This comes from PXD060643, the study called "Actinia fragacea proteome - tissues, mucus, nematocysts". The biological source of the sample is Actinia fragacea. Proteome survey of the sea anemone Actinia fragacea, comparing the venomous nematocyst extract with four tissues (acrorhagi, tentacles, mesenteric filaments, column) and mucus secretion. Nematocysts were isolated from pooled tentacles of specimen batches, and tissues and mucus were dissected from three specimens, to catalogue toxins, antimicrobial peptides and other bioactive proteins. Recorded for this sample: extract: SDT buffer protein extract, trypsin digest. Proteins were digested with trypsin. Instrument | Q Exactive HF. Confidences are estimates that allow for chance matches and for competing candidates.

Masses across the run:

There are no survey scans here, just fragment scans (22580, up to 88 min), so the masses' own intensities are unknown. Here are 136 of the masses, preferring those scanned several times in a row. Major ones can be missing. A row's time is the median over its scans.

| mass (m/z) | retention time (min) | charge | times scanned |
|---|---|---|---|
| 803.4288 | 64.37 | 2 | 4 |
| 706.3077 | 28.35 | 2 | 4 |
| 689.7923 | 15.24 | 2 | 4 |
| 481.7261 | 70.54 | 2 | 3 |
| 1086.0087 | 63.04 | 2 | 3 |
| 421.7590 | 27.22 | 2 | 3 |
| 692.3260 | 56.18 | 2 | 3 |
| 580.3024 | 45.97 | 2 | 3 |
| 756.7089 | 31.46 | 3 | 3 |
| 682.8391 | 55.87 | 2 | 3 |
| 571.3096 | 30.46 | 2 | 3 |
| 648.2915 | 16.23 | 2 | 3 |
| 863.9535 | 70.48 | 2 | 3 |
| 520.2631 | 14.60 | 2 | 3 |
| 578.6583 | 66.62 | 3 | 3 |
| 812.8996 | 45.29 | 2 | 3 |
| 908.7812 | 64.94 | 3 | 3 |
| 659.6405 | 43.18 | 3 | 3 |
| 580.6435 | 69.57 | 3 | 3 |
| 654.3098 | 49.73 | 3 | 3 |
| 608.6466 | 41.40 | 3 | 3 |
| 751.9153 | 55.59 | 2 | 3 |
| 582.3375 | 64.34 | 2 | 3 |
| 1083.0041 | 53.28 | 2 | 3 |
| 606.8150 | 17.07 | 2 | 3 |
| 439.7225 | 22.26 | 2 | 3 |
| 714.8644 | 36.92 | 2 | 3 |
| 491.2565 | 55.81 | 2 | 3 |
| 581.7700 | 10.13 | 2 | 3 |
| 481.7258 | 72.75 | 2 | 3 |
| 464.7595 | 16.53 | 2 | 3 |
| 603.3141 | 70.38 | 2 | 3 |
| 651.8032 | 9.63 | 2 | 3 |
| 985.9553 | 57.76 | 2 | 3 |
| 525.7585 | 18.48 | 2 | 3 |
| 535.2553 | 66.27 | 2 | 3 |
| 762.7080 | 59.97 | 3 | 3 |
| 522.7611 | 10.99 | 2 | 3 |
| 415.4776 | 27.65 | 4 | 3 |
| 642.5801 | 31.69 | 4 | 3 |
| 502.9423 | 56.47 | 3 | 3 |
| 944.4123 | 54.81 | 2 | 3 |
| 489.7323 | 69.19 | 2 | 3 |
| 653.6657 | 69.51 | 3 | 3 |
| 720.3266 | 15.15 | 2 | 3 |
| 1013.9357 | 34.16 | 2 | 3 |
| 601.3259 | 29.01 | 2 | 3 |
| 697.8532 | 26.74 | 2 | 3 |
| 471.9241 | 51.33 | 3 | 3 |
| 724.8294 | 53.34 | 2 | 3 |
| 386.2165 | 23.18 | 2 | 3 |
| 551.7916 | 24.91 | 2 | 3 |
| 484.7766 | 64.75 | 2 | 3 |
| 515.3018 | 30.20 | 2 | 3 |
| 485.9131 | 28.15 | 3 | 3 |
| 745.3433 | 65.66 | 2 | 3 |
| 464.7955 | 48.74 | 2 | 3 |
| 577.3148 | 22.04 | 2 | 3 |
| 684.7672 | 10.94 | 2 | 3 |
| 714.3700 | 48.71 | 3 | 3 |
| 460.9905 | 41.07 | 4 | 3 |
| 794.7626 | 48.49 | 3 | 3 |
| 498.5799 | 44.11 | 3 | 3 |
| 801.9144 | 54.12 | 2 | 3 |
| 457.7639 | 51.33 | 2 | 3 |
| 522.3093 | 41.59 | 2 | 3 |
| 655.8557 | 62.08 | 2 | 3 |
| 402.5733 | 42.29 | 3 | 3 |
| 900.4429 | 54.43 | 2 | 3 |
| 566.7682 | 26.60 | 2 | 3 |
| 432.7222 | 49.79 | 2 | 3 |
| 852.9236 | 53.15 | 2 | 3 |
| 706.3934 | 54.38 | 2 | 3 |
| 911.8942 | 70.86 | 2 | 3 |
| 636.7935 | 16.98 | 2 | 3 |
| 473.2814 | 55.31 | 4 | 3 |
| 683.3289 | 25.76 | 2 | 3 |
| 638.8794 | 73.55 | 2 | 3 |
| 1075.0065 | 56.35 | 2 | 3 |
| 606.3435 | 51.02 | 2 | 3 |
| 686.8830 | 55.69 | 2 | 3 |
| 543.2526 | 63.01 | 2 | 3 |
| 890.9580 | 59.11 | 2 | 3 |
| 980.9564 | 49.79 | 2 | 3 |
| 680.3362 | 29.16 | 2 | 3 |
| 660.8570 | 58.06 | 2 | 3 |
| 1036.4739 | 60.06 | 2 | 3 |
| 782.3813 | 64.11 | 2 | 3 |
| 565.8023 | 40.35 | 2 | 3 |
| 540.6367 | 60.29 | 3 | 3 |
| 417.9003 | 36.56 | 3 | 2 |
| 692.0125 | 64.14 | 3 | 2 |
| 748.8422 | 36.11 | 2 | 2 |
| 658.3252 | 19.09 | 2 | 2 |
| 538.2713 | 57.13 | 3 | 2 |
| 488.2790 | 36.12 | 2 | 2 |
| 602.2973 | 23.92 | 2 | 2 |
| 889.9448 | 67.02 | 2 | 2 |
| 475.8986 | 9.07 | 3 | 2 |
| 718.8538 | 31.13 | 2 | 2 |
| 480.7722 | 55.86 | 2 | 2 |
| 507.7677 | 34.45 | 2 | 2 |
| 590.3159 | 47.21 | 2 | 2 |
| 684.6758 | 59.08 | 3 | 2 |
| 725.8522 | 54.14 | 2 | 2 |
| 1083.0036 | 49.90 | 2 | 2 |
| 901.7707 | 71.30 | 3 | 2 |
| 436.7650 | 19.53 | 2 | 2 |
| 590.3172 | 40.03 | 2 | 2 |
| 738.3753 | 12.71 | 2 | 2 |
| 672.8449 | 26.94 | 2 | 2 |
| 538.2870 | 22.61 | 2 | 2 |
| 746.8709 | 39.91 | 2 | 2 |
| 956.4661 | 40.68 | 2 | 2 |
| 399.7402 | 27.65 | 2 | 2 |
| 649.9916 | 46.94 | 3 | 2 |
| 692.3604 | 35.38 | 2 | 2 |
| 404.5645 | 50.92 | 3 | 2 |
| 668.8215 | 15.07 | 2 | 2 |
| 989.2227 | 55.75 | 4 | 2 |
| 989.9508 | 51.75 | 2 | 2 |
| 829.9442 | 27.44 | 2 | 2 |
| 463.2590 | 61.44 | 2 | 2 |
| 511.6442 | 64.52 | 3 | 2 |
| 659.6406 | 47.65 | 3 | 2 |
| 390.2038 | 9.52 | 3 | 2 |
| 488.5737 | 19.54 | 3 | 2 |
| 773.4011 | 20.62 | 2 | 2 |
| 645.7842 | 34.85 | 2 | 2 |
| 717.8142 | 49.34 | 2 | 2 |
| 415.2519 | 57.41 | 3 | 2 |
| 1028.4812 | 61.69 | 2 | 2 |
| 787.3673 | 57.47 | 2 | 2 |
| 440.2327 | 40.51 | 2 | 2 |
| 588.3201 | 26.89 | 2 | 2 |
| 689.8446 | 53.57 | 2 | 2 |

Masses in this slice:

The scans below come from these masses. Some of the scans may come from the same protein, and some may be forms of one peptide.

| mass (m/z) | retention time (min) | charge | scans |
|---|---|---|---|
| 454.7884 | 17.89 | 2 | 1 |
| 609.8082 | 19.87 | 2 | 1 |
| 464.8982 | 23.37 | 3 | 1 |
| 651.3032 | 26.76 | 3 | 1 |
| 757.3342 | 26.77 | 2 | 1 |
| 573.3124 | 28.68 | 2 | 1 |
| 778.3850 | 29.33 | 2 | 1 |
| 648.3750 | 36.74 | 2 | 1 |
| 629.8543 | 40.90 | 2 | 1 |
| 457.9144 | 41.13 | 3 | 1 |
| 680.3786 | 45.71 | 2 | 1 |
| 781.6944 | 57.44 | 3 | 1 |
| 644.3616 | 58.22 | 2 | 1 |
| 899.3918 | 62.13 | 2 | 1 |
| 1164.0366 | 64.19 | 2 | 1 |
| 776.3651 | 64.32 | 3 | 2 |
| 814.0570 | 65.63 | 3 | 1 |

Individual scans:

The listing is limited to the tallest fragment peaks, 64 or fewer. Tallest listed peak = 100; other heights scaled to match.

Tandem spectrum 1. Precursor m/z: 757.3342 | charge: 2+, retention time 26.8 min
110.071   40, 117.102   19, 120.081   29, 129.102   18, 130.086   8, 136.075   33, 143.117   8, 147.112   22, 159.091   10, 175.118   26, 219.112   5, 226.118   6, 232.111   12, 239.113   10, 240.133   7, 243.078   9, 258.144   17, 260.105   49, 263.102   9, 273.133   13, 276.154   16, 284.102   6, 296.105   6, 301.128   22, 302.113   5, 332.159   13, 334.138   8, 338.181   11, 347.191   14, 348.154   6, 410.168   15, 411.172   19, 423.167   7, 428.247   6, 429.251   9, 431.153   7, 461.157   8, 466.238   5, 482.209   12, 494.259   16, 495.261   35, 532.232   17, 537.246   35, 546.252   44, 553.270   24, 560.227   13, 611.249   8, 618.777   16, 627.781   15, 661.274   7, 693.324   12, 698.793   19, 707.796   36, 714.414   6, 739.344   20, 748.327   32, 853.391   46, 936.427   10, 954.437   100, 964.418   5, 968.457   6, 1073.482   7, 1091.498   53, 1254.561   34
Assignment: VC(+57.02)YHTNWSQYR
Reliability: 99%
What each peak is:
y1	175.118
y2	338.181
y3	466.238
y4	553.270
y5	739.344
y6	853.391
y7	954.437
y8	1091.498
y8++	546.252
y9	1254.561
y9++	627.781
y10++	707.796
b2	260.105
b3	423.167
b4	560.227
b5	661.274
y7-H2O	936.427
y8-H2O	1073.482
y8-H2O++	537.246
y9-H2O++	618.777
y10-H2O++	698.793
a2	232.111
a4	532.232
precursor-H2O++	748.327
internal HT	239.113
internal YH-CO	273.133
internal YH	301.128
internal C(+57.02)YH	461.157
imm. H	110.071
imm. Y	136.075
imm. W	159.091

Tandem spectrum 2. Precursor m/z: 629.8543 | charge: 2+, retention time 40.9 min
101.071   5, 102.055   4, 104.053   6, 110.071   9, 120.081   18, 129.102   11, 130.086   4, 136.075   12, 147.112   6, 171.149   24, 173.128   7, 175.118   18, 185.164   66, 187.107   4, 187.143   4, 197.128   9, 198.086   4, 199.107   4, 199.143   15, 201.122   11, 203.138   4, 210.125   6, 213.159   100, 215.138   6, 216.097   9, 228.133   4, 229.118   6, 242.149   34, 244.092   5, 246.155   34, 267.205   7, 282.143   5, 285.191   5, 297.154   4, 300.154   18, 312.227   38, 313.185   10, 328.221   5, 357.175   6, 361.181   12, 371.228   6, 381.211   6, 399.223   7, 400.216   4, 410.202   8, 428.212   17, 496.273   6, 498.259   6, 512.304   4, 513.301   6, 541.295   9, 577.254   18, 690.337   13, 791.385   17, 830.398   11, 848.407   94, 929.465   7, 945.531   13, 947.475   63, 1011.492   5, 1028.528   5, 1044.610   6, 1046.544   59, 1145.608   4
Assignment: IVVVGTITDDAR
Reliability: 99%
What each peak is:
y1	175.118
y2	246.155
y3	361.181
y5	577.254
y6	690.337
y7	791.385
y8	848.407
y9	947.475
y10	1046.544
y11	1145.608
b2	213.159
b3	312.227
y8-H2O	830.398
y9-H2O	929.465
y10-H2O	1028.528
a2	185.164
internal VV-CO	171.149
internal TI-CO	187.143
internal TI-H2O	197.128
internal VV	199.143
internal TI	215.138
internal VGTI	371.228

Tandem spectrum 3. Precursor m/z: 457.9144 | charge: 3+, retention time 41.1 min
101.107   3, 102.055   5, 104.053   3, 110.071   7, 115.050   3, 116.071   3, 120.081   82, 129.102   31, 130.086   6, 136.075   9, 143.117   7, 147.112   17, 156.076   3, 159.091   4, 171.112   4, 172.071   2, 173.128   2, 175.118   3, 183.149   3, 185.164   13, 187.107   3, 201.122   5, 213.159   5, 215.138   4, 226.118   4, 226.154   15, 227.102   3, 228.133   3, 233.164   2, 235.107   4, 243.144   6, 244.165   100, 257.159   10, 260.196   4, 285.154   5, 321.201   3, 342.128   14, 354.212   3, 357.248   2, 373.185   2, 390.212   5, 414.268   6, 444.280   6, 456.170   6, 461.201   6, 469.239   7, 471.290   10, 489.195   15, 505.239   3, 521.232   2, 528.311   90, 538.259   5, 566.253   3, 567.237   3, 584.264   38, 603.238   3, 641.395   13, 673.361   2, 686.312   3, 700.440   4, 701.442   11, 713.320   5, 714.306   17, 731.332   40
Assignment: KNPEDFLGGGLPK
Reliability: 99%
What each peak is:
y1	147.112
y2	244.165
y3	357.248
y4	414.268
y5	471.290
y6	528.311
y7	641.395
y7++	321.201
b2	243.144
b4	469.239
b5	584.264
b6	731.332
y1-H2O	129.102
y1-NH3	130.086
y2-H2O	226.154
b2-NH3	226.118
b5-H2O	566.253
b5-NH3	567.237
b6-H2O	713.320
b6-NH3	714.306
a1	101.107
internal GG	115.050
internal LG-CO	143.117
internal LG	171.112
internal GGG	172.071
internal PE	227.102
internal LGG	228.133
internal LGGG	285.154
internal PED	342.128
internal NPED	456.170
internal PEDF	489.195
imm. E	102.055
imm. F	120.081

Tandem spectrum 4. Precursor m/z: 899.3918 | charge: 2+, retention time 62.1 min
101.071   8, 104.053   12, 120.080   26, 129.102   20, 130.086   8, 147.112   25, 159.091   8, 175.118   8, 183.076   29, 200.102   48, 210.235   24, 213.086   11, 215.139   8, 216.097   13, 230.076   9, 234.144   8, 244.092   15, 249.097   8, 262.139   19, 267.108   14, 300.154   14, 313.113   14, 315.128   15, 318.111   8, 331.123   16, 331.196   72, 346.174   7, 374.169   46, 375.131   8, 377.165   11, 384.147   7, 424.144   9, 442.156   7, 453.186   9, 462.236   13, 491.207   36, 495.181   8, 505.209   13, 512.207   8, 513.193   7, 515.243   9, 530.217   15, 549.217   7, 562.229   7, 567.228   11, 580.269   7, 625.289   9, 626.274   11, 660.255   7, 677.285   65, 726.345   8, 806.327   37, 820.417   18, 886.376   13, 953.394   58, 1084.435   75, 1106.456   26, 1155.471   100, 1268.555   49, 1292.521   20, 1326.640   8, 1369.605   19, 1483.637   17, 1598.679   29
Assignment: AQDNTLAMFEWNDDK
Reliability: 99%
What each peak is:
y1	147.112
y2	262.139
y3	377.165
y4	491.207
y5	677.285
y6	806.327
y7	953.394
y8	1084.435
y9	1155.471
y10	1268.555
y11	1369.605
y12	1483.637
y13	1598.679
b2	200.102
b3	315.128
b5	530.217
y1-H2O	129.102
y1-NH3	130.086
y5-NH3	660.255
b2-NH3	183.076
b5-H2O	512.207
b5-NH3	513.193
b6-H2O	625.289
b6-NH3	626.274
internal TL	215.139
internal NT	216.097
internal DN	230.076
internal QD	244.092
internal DNT-H2O	313.113
internal DNT	331.123
imm. Q	101.071
imm. M	104.053
imm. F	120.080
imm. W	159.091

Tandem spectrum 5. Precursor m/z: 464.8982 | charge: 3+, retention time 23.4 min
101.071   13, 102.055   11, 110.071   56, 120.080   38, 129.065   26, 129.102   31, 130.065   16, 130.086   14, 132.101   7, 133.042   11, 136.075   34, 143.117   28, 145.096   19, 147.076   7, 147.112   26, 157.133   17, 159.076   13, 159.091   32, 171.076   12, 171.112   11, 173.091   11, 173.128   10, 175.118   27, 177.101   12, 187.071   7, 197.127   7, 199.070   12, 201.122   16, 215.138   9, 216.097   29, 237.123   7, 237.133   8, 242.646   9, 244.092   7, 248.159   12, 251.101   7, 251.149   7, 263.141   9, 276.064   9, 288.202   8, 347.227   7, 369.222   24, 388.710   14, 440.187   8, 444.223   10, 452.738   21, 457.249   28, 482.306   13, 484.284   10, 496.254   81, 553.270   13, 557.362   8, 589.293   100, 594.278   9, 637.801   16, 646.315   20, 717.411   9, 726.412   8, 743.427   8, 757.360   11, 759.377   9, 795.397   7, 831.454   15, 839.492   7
Assignment: TNWSQYRPGAGR
Reliability: 99%
What each peak is:
y1	175.118
y5	457.249
y7++	388.710
y8++	452.738
y9++	496.254
y10++	589.293
y11++	646.315
b2	216.097
y8-NH3++	444.223
y11-NH3++	637.801
b2-NH3	199.070
imm. Q	101.071
imm. Y	136.075
imm. W	159.091

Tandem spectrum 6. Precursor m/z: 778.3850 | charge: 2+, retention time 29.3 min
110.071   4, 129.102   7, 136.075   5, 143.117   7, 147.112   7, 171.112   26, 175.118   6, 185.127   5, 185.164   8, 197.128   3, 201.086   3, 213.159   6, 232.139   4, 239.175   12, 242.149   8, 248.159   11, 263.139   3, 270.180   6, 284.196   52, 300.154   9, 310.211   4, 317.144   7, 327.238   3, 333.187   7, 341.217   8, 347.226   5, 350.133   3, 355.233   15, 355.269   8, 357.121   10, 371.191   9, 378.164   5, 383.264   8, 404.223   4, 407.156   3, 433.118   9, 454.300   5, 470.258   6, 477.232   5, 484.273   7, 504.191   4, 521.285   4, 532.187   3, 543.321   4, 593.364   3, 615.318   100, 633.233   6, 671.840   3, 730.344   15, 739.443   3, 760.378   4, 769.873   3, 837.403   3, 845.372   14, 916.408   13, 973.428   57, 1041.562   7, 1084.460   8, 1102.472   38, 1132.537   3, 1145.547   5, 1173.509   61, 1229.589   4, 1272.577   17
Assignment: VAIVAEGADDPNATGR
Reliability: 90%
What each peak is:
y1	175.118
y2	232.139
y3	333.187
y4	404.223
y6	615.318
y7	730.344
y8	845.372
y9	916.408
y10	973.428
y11	1102.472
y12	1173.509
y13	1272.577
b2	171.112
b3	284.196
b4	383.264
b5	454.300
y11-H2O	1084.460
a2	143.117
a4	355.269
precursor-NH3++	769.873
internal AI	185.127
internal IV-CO	185.164
internal AE	201.086
internal IV	213.159
internal VAE	300.154
internal AIVA	355.233

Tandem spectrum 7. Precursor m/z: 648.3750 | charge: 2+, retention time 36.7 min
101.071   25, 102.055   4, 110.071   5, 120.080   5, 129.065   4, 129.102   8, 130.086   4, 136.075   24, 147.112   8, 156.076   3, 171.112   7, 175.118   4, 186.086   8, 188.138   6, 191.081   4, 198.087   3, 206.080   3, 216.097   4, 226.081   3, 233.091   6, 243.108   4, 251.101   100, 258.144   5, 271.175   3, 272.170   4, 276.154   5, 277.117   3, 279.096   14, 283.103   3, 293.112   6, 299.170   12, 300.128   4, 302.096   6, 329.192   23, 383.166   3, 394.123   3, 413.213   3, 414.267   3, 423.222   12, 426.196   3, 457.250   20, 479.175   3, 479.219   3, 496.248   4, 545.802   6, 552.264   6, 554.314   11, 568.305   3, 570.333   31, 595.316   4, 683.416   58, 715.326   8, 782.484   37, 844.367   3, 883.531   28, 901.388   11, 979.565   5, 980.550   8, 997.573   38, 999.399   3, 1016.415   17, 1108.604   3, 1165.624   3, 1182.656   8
Assignment: LGQNTVLLQGPR
Reliability: 99%
What each peak is:
y1	175.118
y2	272.170
y3	329.192
y4	457.250
y5	570.333
y6	683.416
y7	782.484
y8	883.531
y9	997.573
y11	1182.656
b2	171.112
b3	299.170
b4	413.213
y9-H2O	979.565
y9-NH3	980.550
y10-NH3	1108.604
y10-H2O++	554.314
y11-NH3	1165.624
b5-H2O	496.248
b6-H2O	595.316
a3	271.175
internal GQ	186.086
internal NT-H2O	198.087
internal NT	216.097
internal QN	243.108
internal GQN	300.128
imm. Q	101.071

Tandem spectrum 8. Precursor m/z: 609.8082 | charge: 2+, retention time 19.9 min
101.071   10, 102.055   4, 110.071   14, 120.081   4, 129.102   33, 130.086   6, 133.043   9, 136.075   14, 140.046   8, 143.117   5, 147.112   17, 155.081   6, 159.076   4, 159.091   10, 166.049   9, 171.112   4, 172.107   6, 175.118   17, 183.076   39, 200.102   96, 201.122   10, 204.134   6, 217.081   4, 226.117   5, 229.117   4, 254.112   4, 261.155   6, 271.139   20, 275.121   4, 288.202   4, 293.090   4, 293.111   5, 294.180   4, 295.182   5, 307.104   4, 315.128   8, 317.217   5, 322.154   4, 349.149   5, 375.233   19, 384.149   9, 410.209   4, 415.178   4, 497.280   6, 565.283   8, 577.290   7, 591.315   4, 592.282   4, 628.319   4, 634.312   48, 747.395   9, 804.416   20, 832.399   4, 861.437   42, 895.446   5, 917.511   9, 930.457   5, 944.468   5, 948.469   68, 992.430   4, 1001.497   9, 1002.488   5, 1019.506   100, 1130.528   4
Assignment: AQASGGIGSDSLR
Reliability: 99%
What each peak is:
y1	175.118
y2	288.202
y3	375.233
y5	577.290
y6	634.312
y7	747.395
y8	804.416
y9	861.437
y10	948.469
y11	1019.506
b2	200.102
b3	271.139
y10-H2O	930.457
y11-H2O	1001.497
y11-NH3	1002.488
y12-NH3	1130.528
y12-H2O++	565.283
b2-NH3	183.076
b3-NH3	254.112
a2	172.107
internal GI-CO	143.117
internal AS	159.076
internal GI	171.112
internal SL	201.122
imm. Q	101.071

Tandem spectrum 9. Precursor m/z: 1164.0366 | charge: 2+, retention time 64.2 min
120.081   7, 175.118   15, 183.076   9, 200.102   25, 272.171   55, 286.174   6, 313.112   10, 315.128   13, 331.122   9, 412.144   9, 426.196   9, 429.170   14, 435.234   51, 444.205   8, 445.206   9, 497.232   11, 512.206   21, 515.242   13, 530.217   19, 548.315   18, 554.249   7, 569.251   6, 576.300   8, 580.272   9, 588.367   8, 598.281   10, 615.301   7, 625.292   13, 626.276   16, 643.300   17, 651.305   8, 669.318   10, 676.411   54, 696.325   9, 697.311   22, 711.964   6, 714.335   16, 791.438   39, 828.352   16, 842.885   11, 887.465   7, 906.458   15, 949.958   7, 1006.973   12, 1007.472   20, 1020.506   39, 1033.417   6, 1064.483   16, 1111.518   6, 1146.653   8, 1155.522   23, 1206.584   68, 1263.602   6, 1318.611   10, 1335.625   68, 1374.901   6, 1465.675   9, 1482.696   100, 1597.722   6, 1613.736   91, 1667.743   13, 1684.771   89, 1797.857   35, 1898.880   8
Relative to scan 4, the neutral mass is about 529.29 Da heavier. Recurring here: that scan's b2, b3 and b5. Shifted by that mass: that scan's y1 to 676.411 (y5 here), y2 to 791.438 (y6 here), y3 to 906.458 (y7 here), y4 to 1020.506 (y8 here), y5 to 1206.584 (y9 here).
Assignment: AQDNTLAMFEWNDDKLYPR
Reliability: 99%
What each peak is:
y1	175.118
y2	272.171
y3	435.234
y4	548.315
y5	676.411
y6	791.438
y7	906.458
y8	1020.506
y9	1206.584
y10	1335.625
y11	1482.696
y12	1613.736
y13	1684.771
y13++	842.885
y14	1797.857
y15++	949.958
y16++	1006.973
y17++	1064.483
b2	200.102
b3	315.128
b4	429.170
b5	530.217
b6	643.300
b7	714.335
y10-NH3	1318.611
y11-NH3	1465.675
y13-NH3	1667.743
b2-NH3	183.076
b4-NH3	412.144
b5-H2O	512.206
b6-H2O	625.292
b6-NH3	626.276
b7-H2O	696.325
b7-NH3	697.311
b8-NH3	828.352
precursor-NH3++	1155.522
internal TLA	286.174
internal DNT-H2O	313.112
internal DNT	331.122
internal DNTL	444.205
imm. F	120.081
y16++ iso1	1007.472

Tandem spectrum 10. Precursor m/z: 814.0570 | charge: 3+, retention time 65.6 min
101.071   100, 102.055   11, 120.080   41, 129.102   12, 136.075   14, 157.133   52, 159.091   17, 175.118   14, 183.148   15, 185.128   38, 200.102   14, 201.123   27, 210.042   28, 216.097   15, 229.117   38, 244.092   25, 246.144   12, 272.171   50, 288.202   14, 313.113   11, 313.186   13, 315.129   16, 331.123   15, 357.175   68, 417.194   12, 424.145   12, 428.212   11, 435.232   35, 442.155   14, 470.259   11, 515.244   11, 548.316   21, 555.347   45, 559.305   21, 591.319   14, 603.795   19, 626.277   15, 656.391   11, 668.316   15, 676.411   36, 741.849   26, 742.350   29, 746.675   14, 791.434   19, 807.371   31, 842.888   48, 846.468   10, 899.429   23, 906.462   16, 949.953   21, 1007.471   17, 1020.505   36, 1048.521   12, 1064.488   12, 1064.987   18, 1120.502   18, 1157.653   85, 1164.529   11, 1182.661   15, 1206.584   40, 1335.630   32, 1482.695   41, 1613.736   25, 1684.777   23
Compared with scan 9, this peptide measures about 113.09 Da heavier. The peaks in common include that scan's y9, y10, y11, y12, y13, y13++, y15++ and y17++. Moved by the same mass: that scan's b2 to 313.186 (b3 here), b3 to 428.212 (b4 here).
Assignment: IAQDNTLAMFEWNDDKLYPR
Reliability: 99%
What each peak is:
y1	175.118
y2	272.171
y3	435.232
y4	548.316
y5	676.411
y6	791.434
y7	906.462
y8	1020.505
y9	1206.584
y9++	603.795
y10	1335.630
y10++	668.316
y11	1482.695
y11++	741.849
y12	1613.736
y12++	807.371
y13	1684.777
y13++	842.888
y14++	899.429
y15++	949.953
y17++	1064.488
b2	185.128
b3	313.186
b4	428.212
b6-NH3	626.277
a2	157.133
internal AQ	200.102
internal NT	216.097
internal QD	244.092
internal DNT-H2O	313.113
internal AQD	315.129
internal DNT	331.123
imm. Q	101.071
imm. E	102.055
imm. F	120.080
imm. Y	136.075
imm. W	159.091
y11++ iso1	742.350
y17++ iso1	1064.987

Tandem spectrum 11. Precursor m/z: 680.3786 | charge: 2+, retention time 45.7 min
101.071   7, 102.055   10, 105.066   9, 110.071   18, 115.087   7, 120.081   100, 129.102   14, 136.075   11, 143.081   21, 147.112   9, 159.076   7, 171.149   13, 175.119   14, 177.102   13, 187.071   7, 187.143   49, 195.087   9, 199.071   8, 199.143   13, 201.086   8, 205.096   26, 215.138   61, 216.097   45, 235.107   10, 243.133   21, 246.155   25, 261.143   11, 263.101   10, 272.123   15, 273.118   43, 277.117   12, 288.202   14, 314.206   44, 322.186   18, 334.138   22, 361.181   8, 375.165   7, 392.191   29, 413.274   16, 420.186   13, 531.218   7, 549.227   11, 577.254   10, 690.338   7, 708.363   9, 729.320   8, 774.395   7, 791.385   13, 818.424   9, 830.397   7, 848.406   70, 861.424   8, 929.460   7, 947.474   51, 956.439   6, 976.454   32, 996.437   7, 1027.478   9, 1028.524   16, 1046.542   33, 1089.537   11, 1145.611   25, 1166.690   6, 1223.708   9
Compared with scan 2, the neutral mass is about 101.05 Da heavier. Recurring here: scan 2's y3, y5, y6, y7, y8, y9, y10 and y11. Moved by the same mass: scan 2's b2 to 314.206 (b3 here), b3 to 413.274 (b4 here).
Assignment: TIVVVGTITDDAR
Reliability: 99%
What each peak is:
y1	175.119
y2	246.155
y3	361.181
y5	577.254
y6	690.338
y7	791.385
y8	848.406
y9	947.474
y10	1046.542
y11	1145.611
b2	215.138
b3	314.206
b4	413.274
y8-H2O	830.397
y9-H2O	929.460
y10-H2O	1028.524
a2	187.143

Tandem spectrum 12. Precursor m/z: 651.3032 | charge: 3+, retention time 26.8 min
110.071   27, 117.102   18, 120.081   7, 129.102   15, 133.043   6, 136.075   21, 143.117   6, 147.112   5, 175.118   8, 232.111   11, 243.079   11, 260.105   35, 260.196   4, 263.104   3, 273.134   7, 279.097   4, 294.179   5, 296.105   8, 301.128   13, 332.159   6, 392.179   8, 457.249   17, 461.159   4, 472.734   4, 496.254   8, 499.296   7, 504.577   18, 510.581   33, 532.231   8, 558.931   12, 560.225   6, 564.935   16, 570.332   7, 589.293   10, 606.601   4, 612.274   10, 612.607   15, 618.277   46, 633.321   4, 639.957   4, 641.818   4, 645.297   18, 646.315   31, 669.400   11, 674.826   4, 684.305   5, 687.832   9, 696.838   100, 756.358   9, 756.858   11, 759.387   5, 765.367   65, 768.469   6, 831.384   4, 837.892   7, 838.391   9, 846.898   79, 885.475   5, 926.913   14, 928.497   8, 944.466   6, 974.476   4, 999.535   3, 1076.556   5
Against scan 1, this peptide measures about 438.23 Da heavier. The peaks in common include scan 1's b2, b4 and y1. Shifted by that mass, divided by the ion's charge: scan 1's y8++ to 765.367 (y13++ here), y9++ to 846.898 (y14++ here), y10++ to 926.913 (y15++ here).
Assignment: VC(+57.02)YHTNWSQYRPGAGR
Reliability: 99%
What each peak is:
y1	175.118
y5	457.249
y9++	496.254
y10++	589.293
y11++	646.315
y12++	696.838
y13++	765.367
y13+++	510.581
y14++	846.898
y14+++	564.935
y15++	926.913
y15+++	618.277
b2	260.105
b4	560.225
y7-NH3	759.387
y9-NH3	974.476
y12-H2O++	687.832
y13-H2O++	756.358
y13-NH3++	756.858
y14-H2O++	837.892
y14-NH3++	838.391
a2	232.111
a4	532.231
precursor-H2O+++	645.297
internal YH-CO	273.134
internal YH	301.128
internal C(+57.02)YH	461.159
imm. H	110.071
imm. C(cam)	133.043
imm. Y	136.075

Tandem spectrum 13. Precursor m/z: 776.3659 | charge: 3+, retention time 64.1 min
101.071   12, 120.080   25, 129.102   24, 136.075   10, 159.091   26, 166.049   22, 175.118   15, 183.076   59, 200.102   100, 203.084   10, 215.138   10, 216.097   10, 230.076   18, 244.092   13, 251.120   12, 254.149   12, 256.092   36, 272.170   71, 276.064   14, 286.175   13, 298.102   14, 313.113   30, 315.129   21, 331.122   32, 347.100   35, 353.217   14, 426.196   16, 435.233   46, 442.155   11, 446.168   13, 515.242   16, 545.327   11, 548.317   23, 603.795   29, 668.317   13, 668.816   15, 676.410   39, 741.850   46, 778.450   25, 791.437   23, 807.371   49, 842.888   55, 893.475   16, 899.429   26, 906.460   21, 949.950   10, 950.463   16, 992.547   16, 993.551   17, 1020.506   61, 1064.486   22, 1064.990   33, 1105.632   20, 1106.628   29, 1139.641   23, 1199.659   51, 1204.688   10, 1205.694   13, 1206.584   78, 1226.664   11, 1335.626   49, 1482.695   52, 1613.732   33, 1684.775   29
The same neutral mass as scan 9, at another charge and at about the same time. Recurring here: scan 9's y9, y10, y11, y12, y13, y13++, y15++ and y17++.
Assignment: AQDNTLAMFEWNDDKLYPR
Reliability: 99%
What each peak is:
y1	175.118
y2	272.170
y3	435.233
y4	548.317
y5	676.410
y6	791.437
y7	906.460
y8	1020.506
y9	1206.584
y9++	603.795
y10	1335.626
y10++	668.317
y11	1482.695
y11++	741.850
y12	1613.732
y12++	807.371
y13	1684.775
y13++	842.888
y14++	899.429
y15++	949.950
y17++	1064.486
b2	200.102
b3	315.129
b2-NH3	183.076
b3-NH3	298.102
internal AM	203.084
internal TL	215.138
internal NT	216.097
internal DN	230.076
internal QD	244.092
internal TLA	286.175
internal DNT-H2O	313.113
internal DNT	331.122
imm. Q	101.071
imm. F	120.080
imm. Y	136.075
imm. W	159.091
y10++ iso1	668.816
y17++ iso1	1064.990

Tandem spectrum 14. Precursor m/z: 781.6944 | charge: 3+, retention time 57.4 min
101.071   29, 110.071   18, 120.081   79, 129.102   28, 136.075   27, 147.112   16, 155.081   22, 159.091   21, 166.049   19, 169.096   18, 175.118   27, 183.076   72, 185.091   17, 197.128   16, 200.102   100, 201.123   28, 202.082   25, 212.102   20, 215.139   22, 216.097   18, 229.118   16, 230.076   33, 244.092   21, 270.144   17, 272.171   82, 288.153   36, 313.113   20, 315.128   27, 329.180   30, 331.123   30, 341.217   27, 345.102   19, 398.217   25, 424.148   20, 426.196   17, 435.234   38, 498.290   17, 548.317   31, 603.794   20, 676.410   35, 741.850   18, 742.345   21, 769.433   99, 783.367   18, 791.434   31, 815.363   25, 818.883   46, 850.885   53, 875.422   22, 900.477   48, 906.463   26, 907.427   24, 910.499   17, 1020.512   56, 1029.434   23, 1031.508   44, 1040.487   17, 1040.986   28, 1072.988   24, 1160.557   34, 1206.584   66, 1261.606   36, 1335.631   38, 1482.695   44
Against scan 13, this peptide measures about 15.99 Da heavier. Shared peaks include that scan's y6, y7, y8, y9, y9++, y10, y11 and y11++. Moved by the same mass, divided by the ion's charge: that scan's y12++ to 815.363, y13++ to 850.885, y14++ to 907.427.
Assignment: AQDNTLAM(+15.99)FEWNDDKLYPR
Reliability: 99%
What each peak is:
y1	175.118
y2	272.171
y3	435.234
y4	548.317
y5	676.410
y6	791.434
y7	906.463
y8	1020.512
y9	1206.584
y9++	603.794
y10	1335.631
y11	1482.695
y11++	741.850
y12++	815.363
y13++	850.885
y14++	907.427
b2	200.102
b3	315.128
y12-CH4SO++	783.367
y13-CH4SO++	818.883
b2-NH3	183.076
internal TL-H2O	197.128
internal DN-CO	202.082
internal TL	215.139
internal NT	216.097
internal DN	230.076
internal QD	244.092
internal DNT-H2O	313.113
internal NTL	329.180
internal DNT	331.123
internal NDD	345.102
internal M(+15.99)FE	424.148
imm. Q	101.071
imm. F	120.081
imm. Y	136.075
imm. W	159.091
y11++ iso1	742.345

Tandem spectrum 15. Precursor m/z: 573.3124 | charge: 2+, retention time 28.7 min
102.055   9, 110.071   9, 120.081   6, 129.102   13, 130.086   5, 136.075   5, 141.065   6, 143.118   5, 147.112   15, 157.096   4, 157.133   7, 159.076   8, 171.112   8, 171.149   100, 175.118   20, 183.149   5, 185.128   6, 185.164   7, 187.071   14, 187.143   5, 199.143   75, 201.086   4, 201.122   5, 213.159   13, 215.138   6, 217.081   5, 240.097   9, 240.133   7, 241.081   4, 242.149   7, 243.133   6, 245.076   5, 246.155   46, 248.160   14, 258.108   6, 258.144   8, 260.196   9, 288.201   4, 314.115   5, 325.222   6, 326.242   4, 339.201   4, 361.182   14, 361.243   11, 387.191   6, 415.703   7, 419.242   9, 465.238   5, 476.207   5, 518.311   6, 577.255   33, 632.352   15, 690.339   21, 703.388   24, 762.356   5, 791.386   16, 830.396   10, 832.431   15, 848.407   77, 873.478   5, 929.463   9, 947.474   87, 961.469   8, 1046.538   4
Against scan 2, this peptide measures about 113.08 Da lighter. The peaks in common include that scan's y2, y3, y5, y6, y7, y8, y9 and y10. Moved by the same mass: that scan's b3 to 199.143 (b2 here).
Assignment: VVVGTITDDAR
Reliability: 99%
What each peak is:
y1	175.118
y2	246.155
y3	361.182
y4	476.207
y5	577.255
y6	690.339
y7	791.386
y8	848.407
y9	947.474
y10	1046.538
b2	199.143
y7-H2O++	387.191
y8-H2O	830.396
y8-H2O++	415.703
y9-H2O	929.463
y9-H2O++	465.238
a2	171.149
internal VG-CO	129.102
internal GT-H2O	141.065
internal VG	157.096
internal GT	159.076
internal DA	187.071
internal TI-CO	187.143
internal TI	215.138
internal TD	217.081
internal VGT-H2O	240.133
internal VGT	258.144

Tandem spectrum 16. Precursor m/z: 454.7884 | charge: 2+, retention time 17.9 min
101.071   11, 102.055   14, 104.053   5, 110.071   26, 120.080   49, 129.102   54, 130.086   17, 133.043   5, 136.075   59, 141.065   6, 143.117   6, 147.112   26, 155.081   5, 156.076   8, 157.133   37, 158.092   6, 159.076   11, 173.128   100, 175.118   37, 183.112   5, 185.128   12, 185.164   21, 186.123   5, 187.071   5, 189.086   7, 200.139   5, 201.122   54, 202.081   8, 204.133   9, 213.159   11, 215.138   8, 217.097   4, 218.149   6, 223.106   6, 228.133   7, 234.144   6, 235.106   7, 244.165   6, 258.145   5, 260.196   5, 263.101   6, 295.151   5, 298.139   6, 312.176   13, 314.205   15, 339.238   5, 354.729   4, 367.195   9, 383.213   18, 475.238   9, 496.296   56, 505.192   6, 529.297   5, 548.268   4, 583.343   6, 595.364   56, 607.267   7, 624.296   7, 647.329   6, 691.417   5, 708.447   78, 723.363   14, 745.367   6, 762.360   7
Assignment: TVIVIAHR
Reliability: 90%
Not ruled out: TVLVIAHR [5%]
What each peak is (first sequence):
y1	175.118
y2	312.176
y3	383.213
y4	496.296
y5	595.364
y6	708.447
y6++	354.729
b2	201.122
b3	314.205
y1-NH3	158.092
y2-NH3	295.151
y6-NH3	691.417
b2-H2O	183.112
a2	173.128
internal IA-CO	157.133
internal IA	185.128
internal VI-CO	185.164
internal VI	213.159
imm. H	110.071

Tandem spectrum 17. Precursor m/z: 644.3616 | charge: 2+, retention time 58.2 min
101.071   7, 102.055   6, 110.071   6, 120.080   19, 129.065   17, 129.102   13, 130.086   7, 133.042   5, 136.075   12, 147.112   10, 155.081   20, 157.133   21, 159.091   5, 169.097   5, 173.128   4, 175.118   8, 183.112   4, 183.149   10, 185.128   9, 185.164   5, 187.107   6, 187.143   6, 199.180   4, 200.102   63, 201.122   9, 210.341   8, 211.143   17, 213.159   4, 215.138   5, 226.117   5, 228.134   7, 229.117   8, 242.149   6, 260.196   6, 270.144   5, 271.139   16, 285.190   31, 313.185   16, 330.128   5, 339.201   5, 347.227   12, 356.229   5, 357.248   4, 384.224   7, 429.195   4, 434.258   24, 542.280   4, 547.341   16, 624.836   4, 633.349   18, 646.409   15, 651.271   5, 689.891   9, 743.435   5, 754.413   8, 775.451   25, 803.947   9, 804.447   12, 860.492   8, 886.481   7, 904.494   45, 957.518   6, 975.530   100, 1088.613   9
Assignment: AGAIAEEVLSSIK
Reliability: 99%
What each peak is:
y1	147.112
y2	260.196
y3	347.227
y4	434.258
y5	547.341
y6	646.409
y7	775.451
y8	904.494
y9	975.530
y10	1088.613
b2	129.065
b3	200.102
b4	313.185
b5	384.224
y1-H2O	129.102
y1-NH3	130.086
y8-H2O	886.481
y9-H2O	957.518
a2	101.071
a4	285.190
a5	356.229
internal AI-CO	157.133
internal LS-CO	173.128
internal LS-H2O	183.112
internal AI	185.128
internal VL-CO	185.164
internal LS	201.122
internal VL	213.159
internal EV	229.117
internal GAI	242.149
internal AEE	330.128
internal AEEV	429.195
imm. E	102.055

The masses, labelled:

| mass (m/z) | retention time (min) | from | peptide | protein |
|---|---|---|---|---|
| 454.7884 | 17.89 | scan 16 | TVIVIAHR | ATP-dependent translocase ABCB1-like (A0A6P8IH00) |
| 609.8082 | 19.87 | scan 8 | AQASGGIGSDSLR | Epsin-2-like (A0A6P8ICZ3) |
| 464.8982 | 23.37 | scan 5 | TNWSQYRPGAGR | Acidic mammalian chitinase-like (A0A6P8J1N3) |
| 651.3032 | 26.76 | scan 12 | VC(+57.02)YHTNWSQYRPGAGR | Acidic mammalian chitinase-like (A0A6P8J1N3) |
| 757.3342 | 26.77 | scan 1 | VC(+57.02)YHTNWSQYR | Acidic mammalian chitinase-like (A0A6P8J1N3) |
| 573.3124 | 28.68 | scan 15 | VVVGTITDDAR | 60S ribosomal protein L18-like (A0A6P8IWZ8) |
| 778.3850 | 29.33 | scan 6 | VAIVAEGADDPNATGR | Catenin alpha-2-like (A0A6P8IB19) |
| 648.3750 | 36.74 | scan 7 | LGQNTVLLQGPR | 60S ribosomal protein L18-like (A0A6P8IWZ8) |
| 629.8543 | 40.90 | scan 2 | IVVVGTITDDAR | 60S ribosomal protein L18-like (A0A6P8IWZ8) |
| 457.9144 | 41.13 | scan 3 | KNPEDFLGGGLPK | Epsin-2-like (A0A6P8ICZ3) |
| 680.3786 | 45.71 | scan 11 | TIVVVGTITDDAR | 60S ribosomal protein L18-like (A0A6P8IWZ8) |
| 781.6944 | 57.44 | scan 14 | AQDNTLAM(+15.99)FEWNDDKLYPR | Acidic mammalian chitinase-like (A0A6P8J1N3) |
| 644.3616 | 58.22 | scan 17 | AGAIAEEVLSSIK | ATP-dependent translocase ABCB1-like (A0A6P8IH00) |
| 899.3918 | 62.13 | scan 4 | AQDNTLAMFEWNDDK | Acidic mammalian chitinase-like (A0A6P8J1N3) |
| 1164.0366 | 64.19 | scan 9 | AQDNTLAMFEWNDDKLYPR | Acidic mammalian chitinase-like (A0A6P8J1N3) |
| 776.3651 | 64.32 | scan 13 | AQDNTLAMFEWNDDKLYPR | Acidic mammalian chitinase-like (A0A6P8J1N3) |
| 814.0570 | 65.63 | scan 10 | IAQDNTLAMFEWNDDKLYPR | Acidic mammalian chitinase-like (A0A6P8J1N3) |

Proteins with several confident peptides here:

- Scans 1, 4, 5, 9, 10, 12, 13 and 14: 6 peptides of Acidic mammalian chitinase-like (LOC116307680, A0A6P8J1N3, Actinia tenebrosa). These scans cover residues 22-37 and 58-77 of its 453 residues.
- Scans 2, 7, 11 and 15: 4 peptides of 60S ribosomal protein L18-like (LOC116304908, A0A6P8IWZ8, Actinia tenebrosa). These scans cover residues 79-91 and 132-143 of its 188 residues.
- Scans 3 and 8: 2 peptides of Epsin-2-like (LOC116299297, A0A6P8ICZ3, Actinia tenebrosa). These scans cover residues 152-164 and 430-442 of its 536 residues.
- Scans 16 and 17: 2 peptides of ATP-dependent translocase ABCB1-like (LOC116301227, A0A6P8IH00, Actinia tenebrosa). These scans cover residues 270-282 and 1265-1272 of its 1319 residues.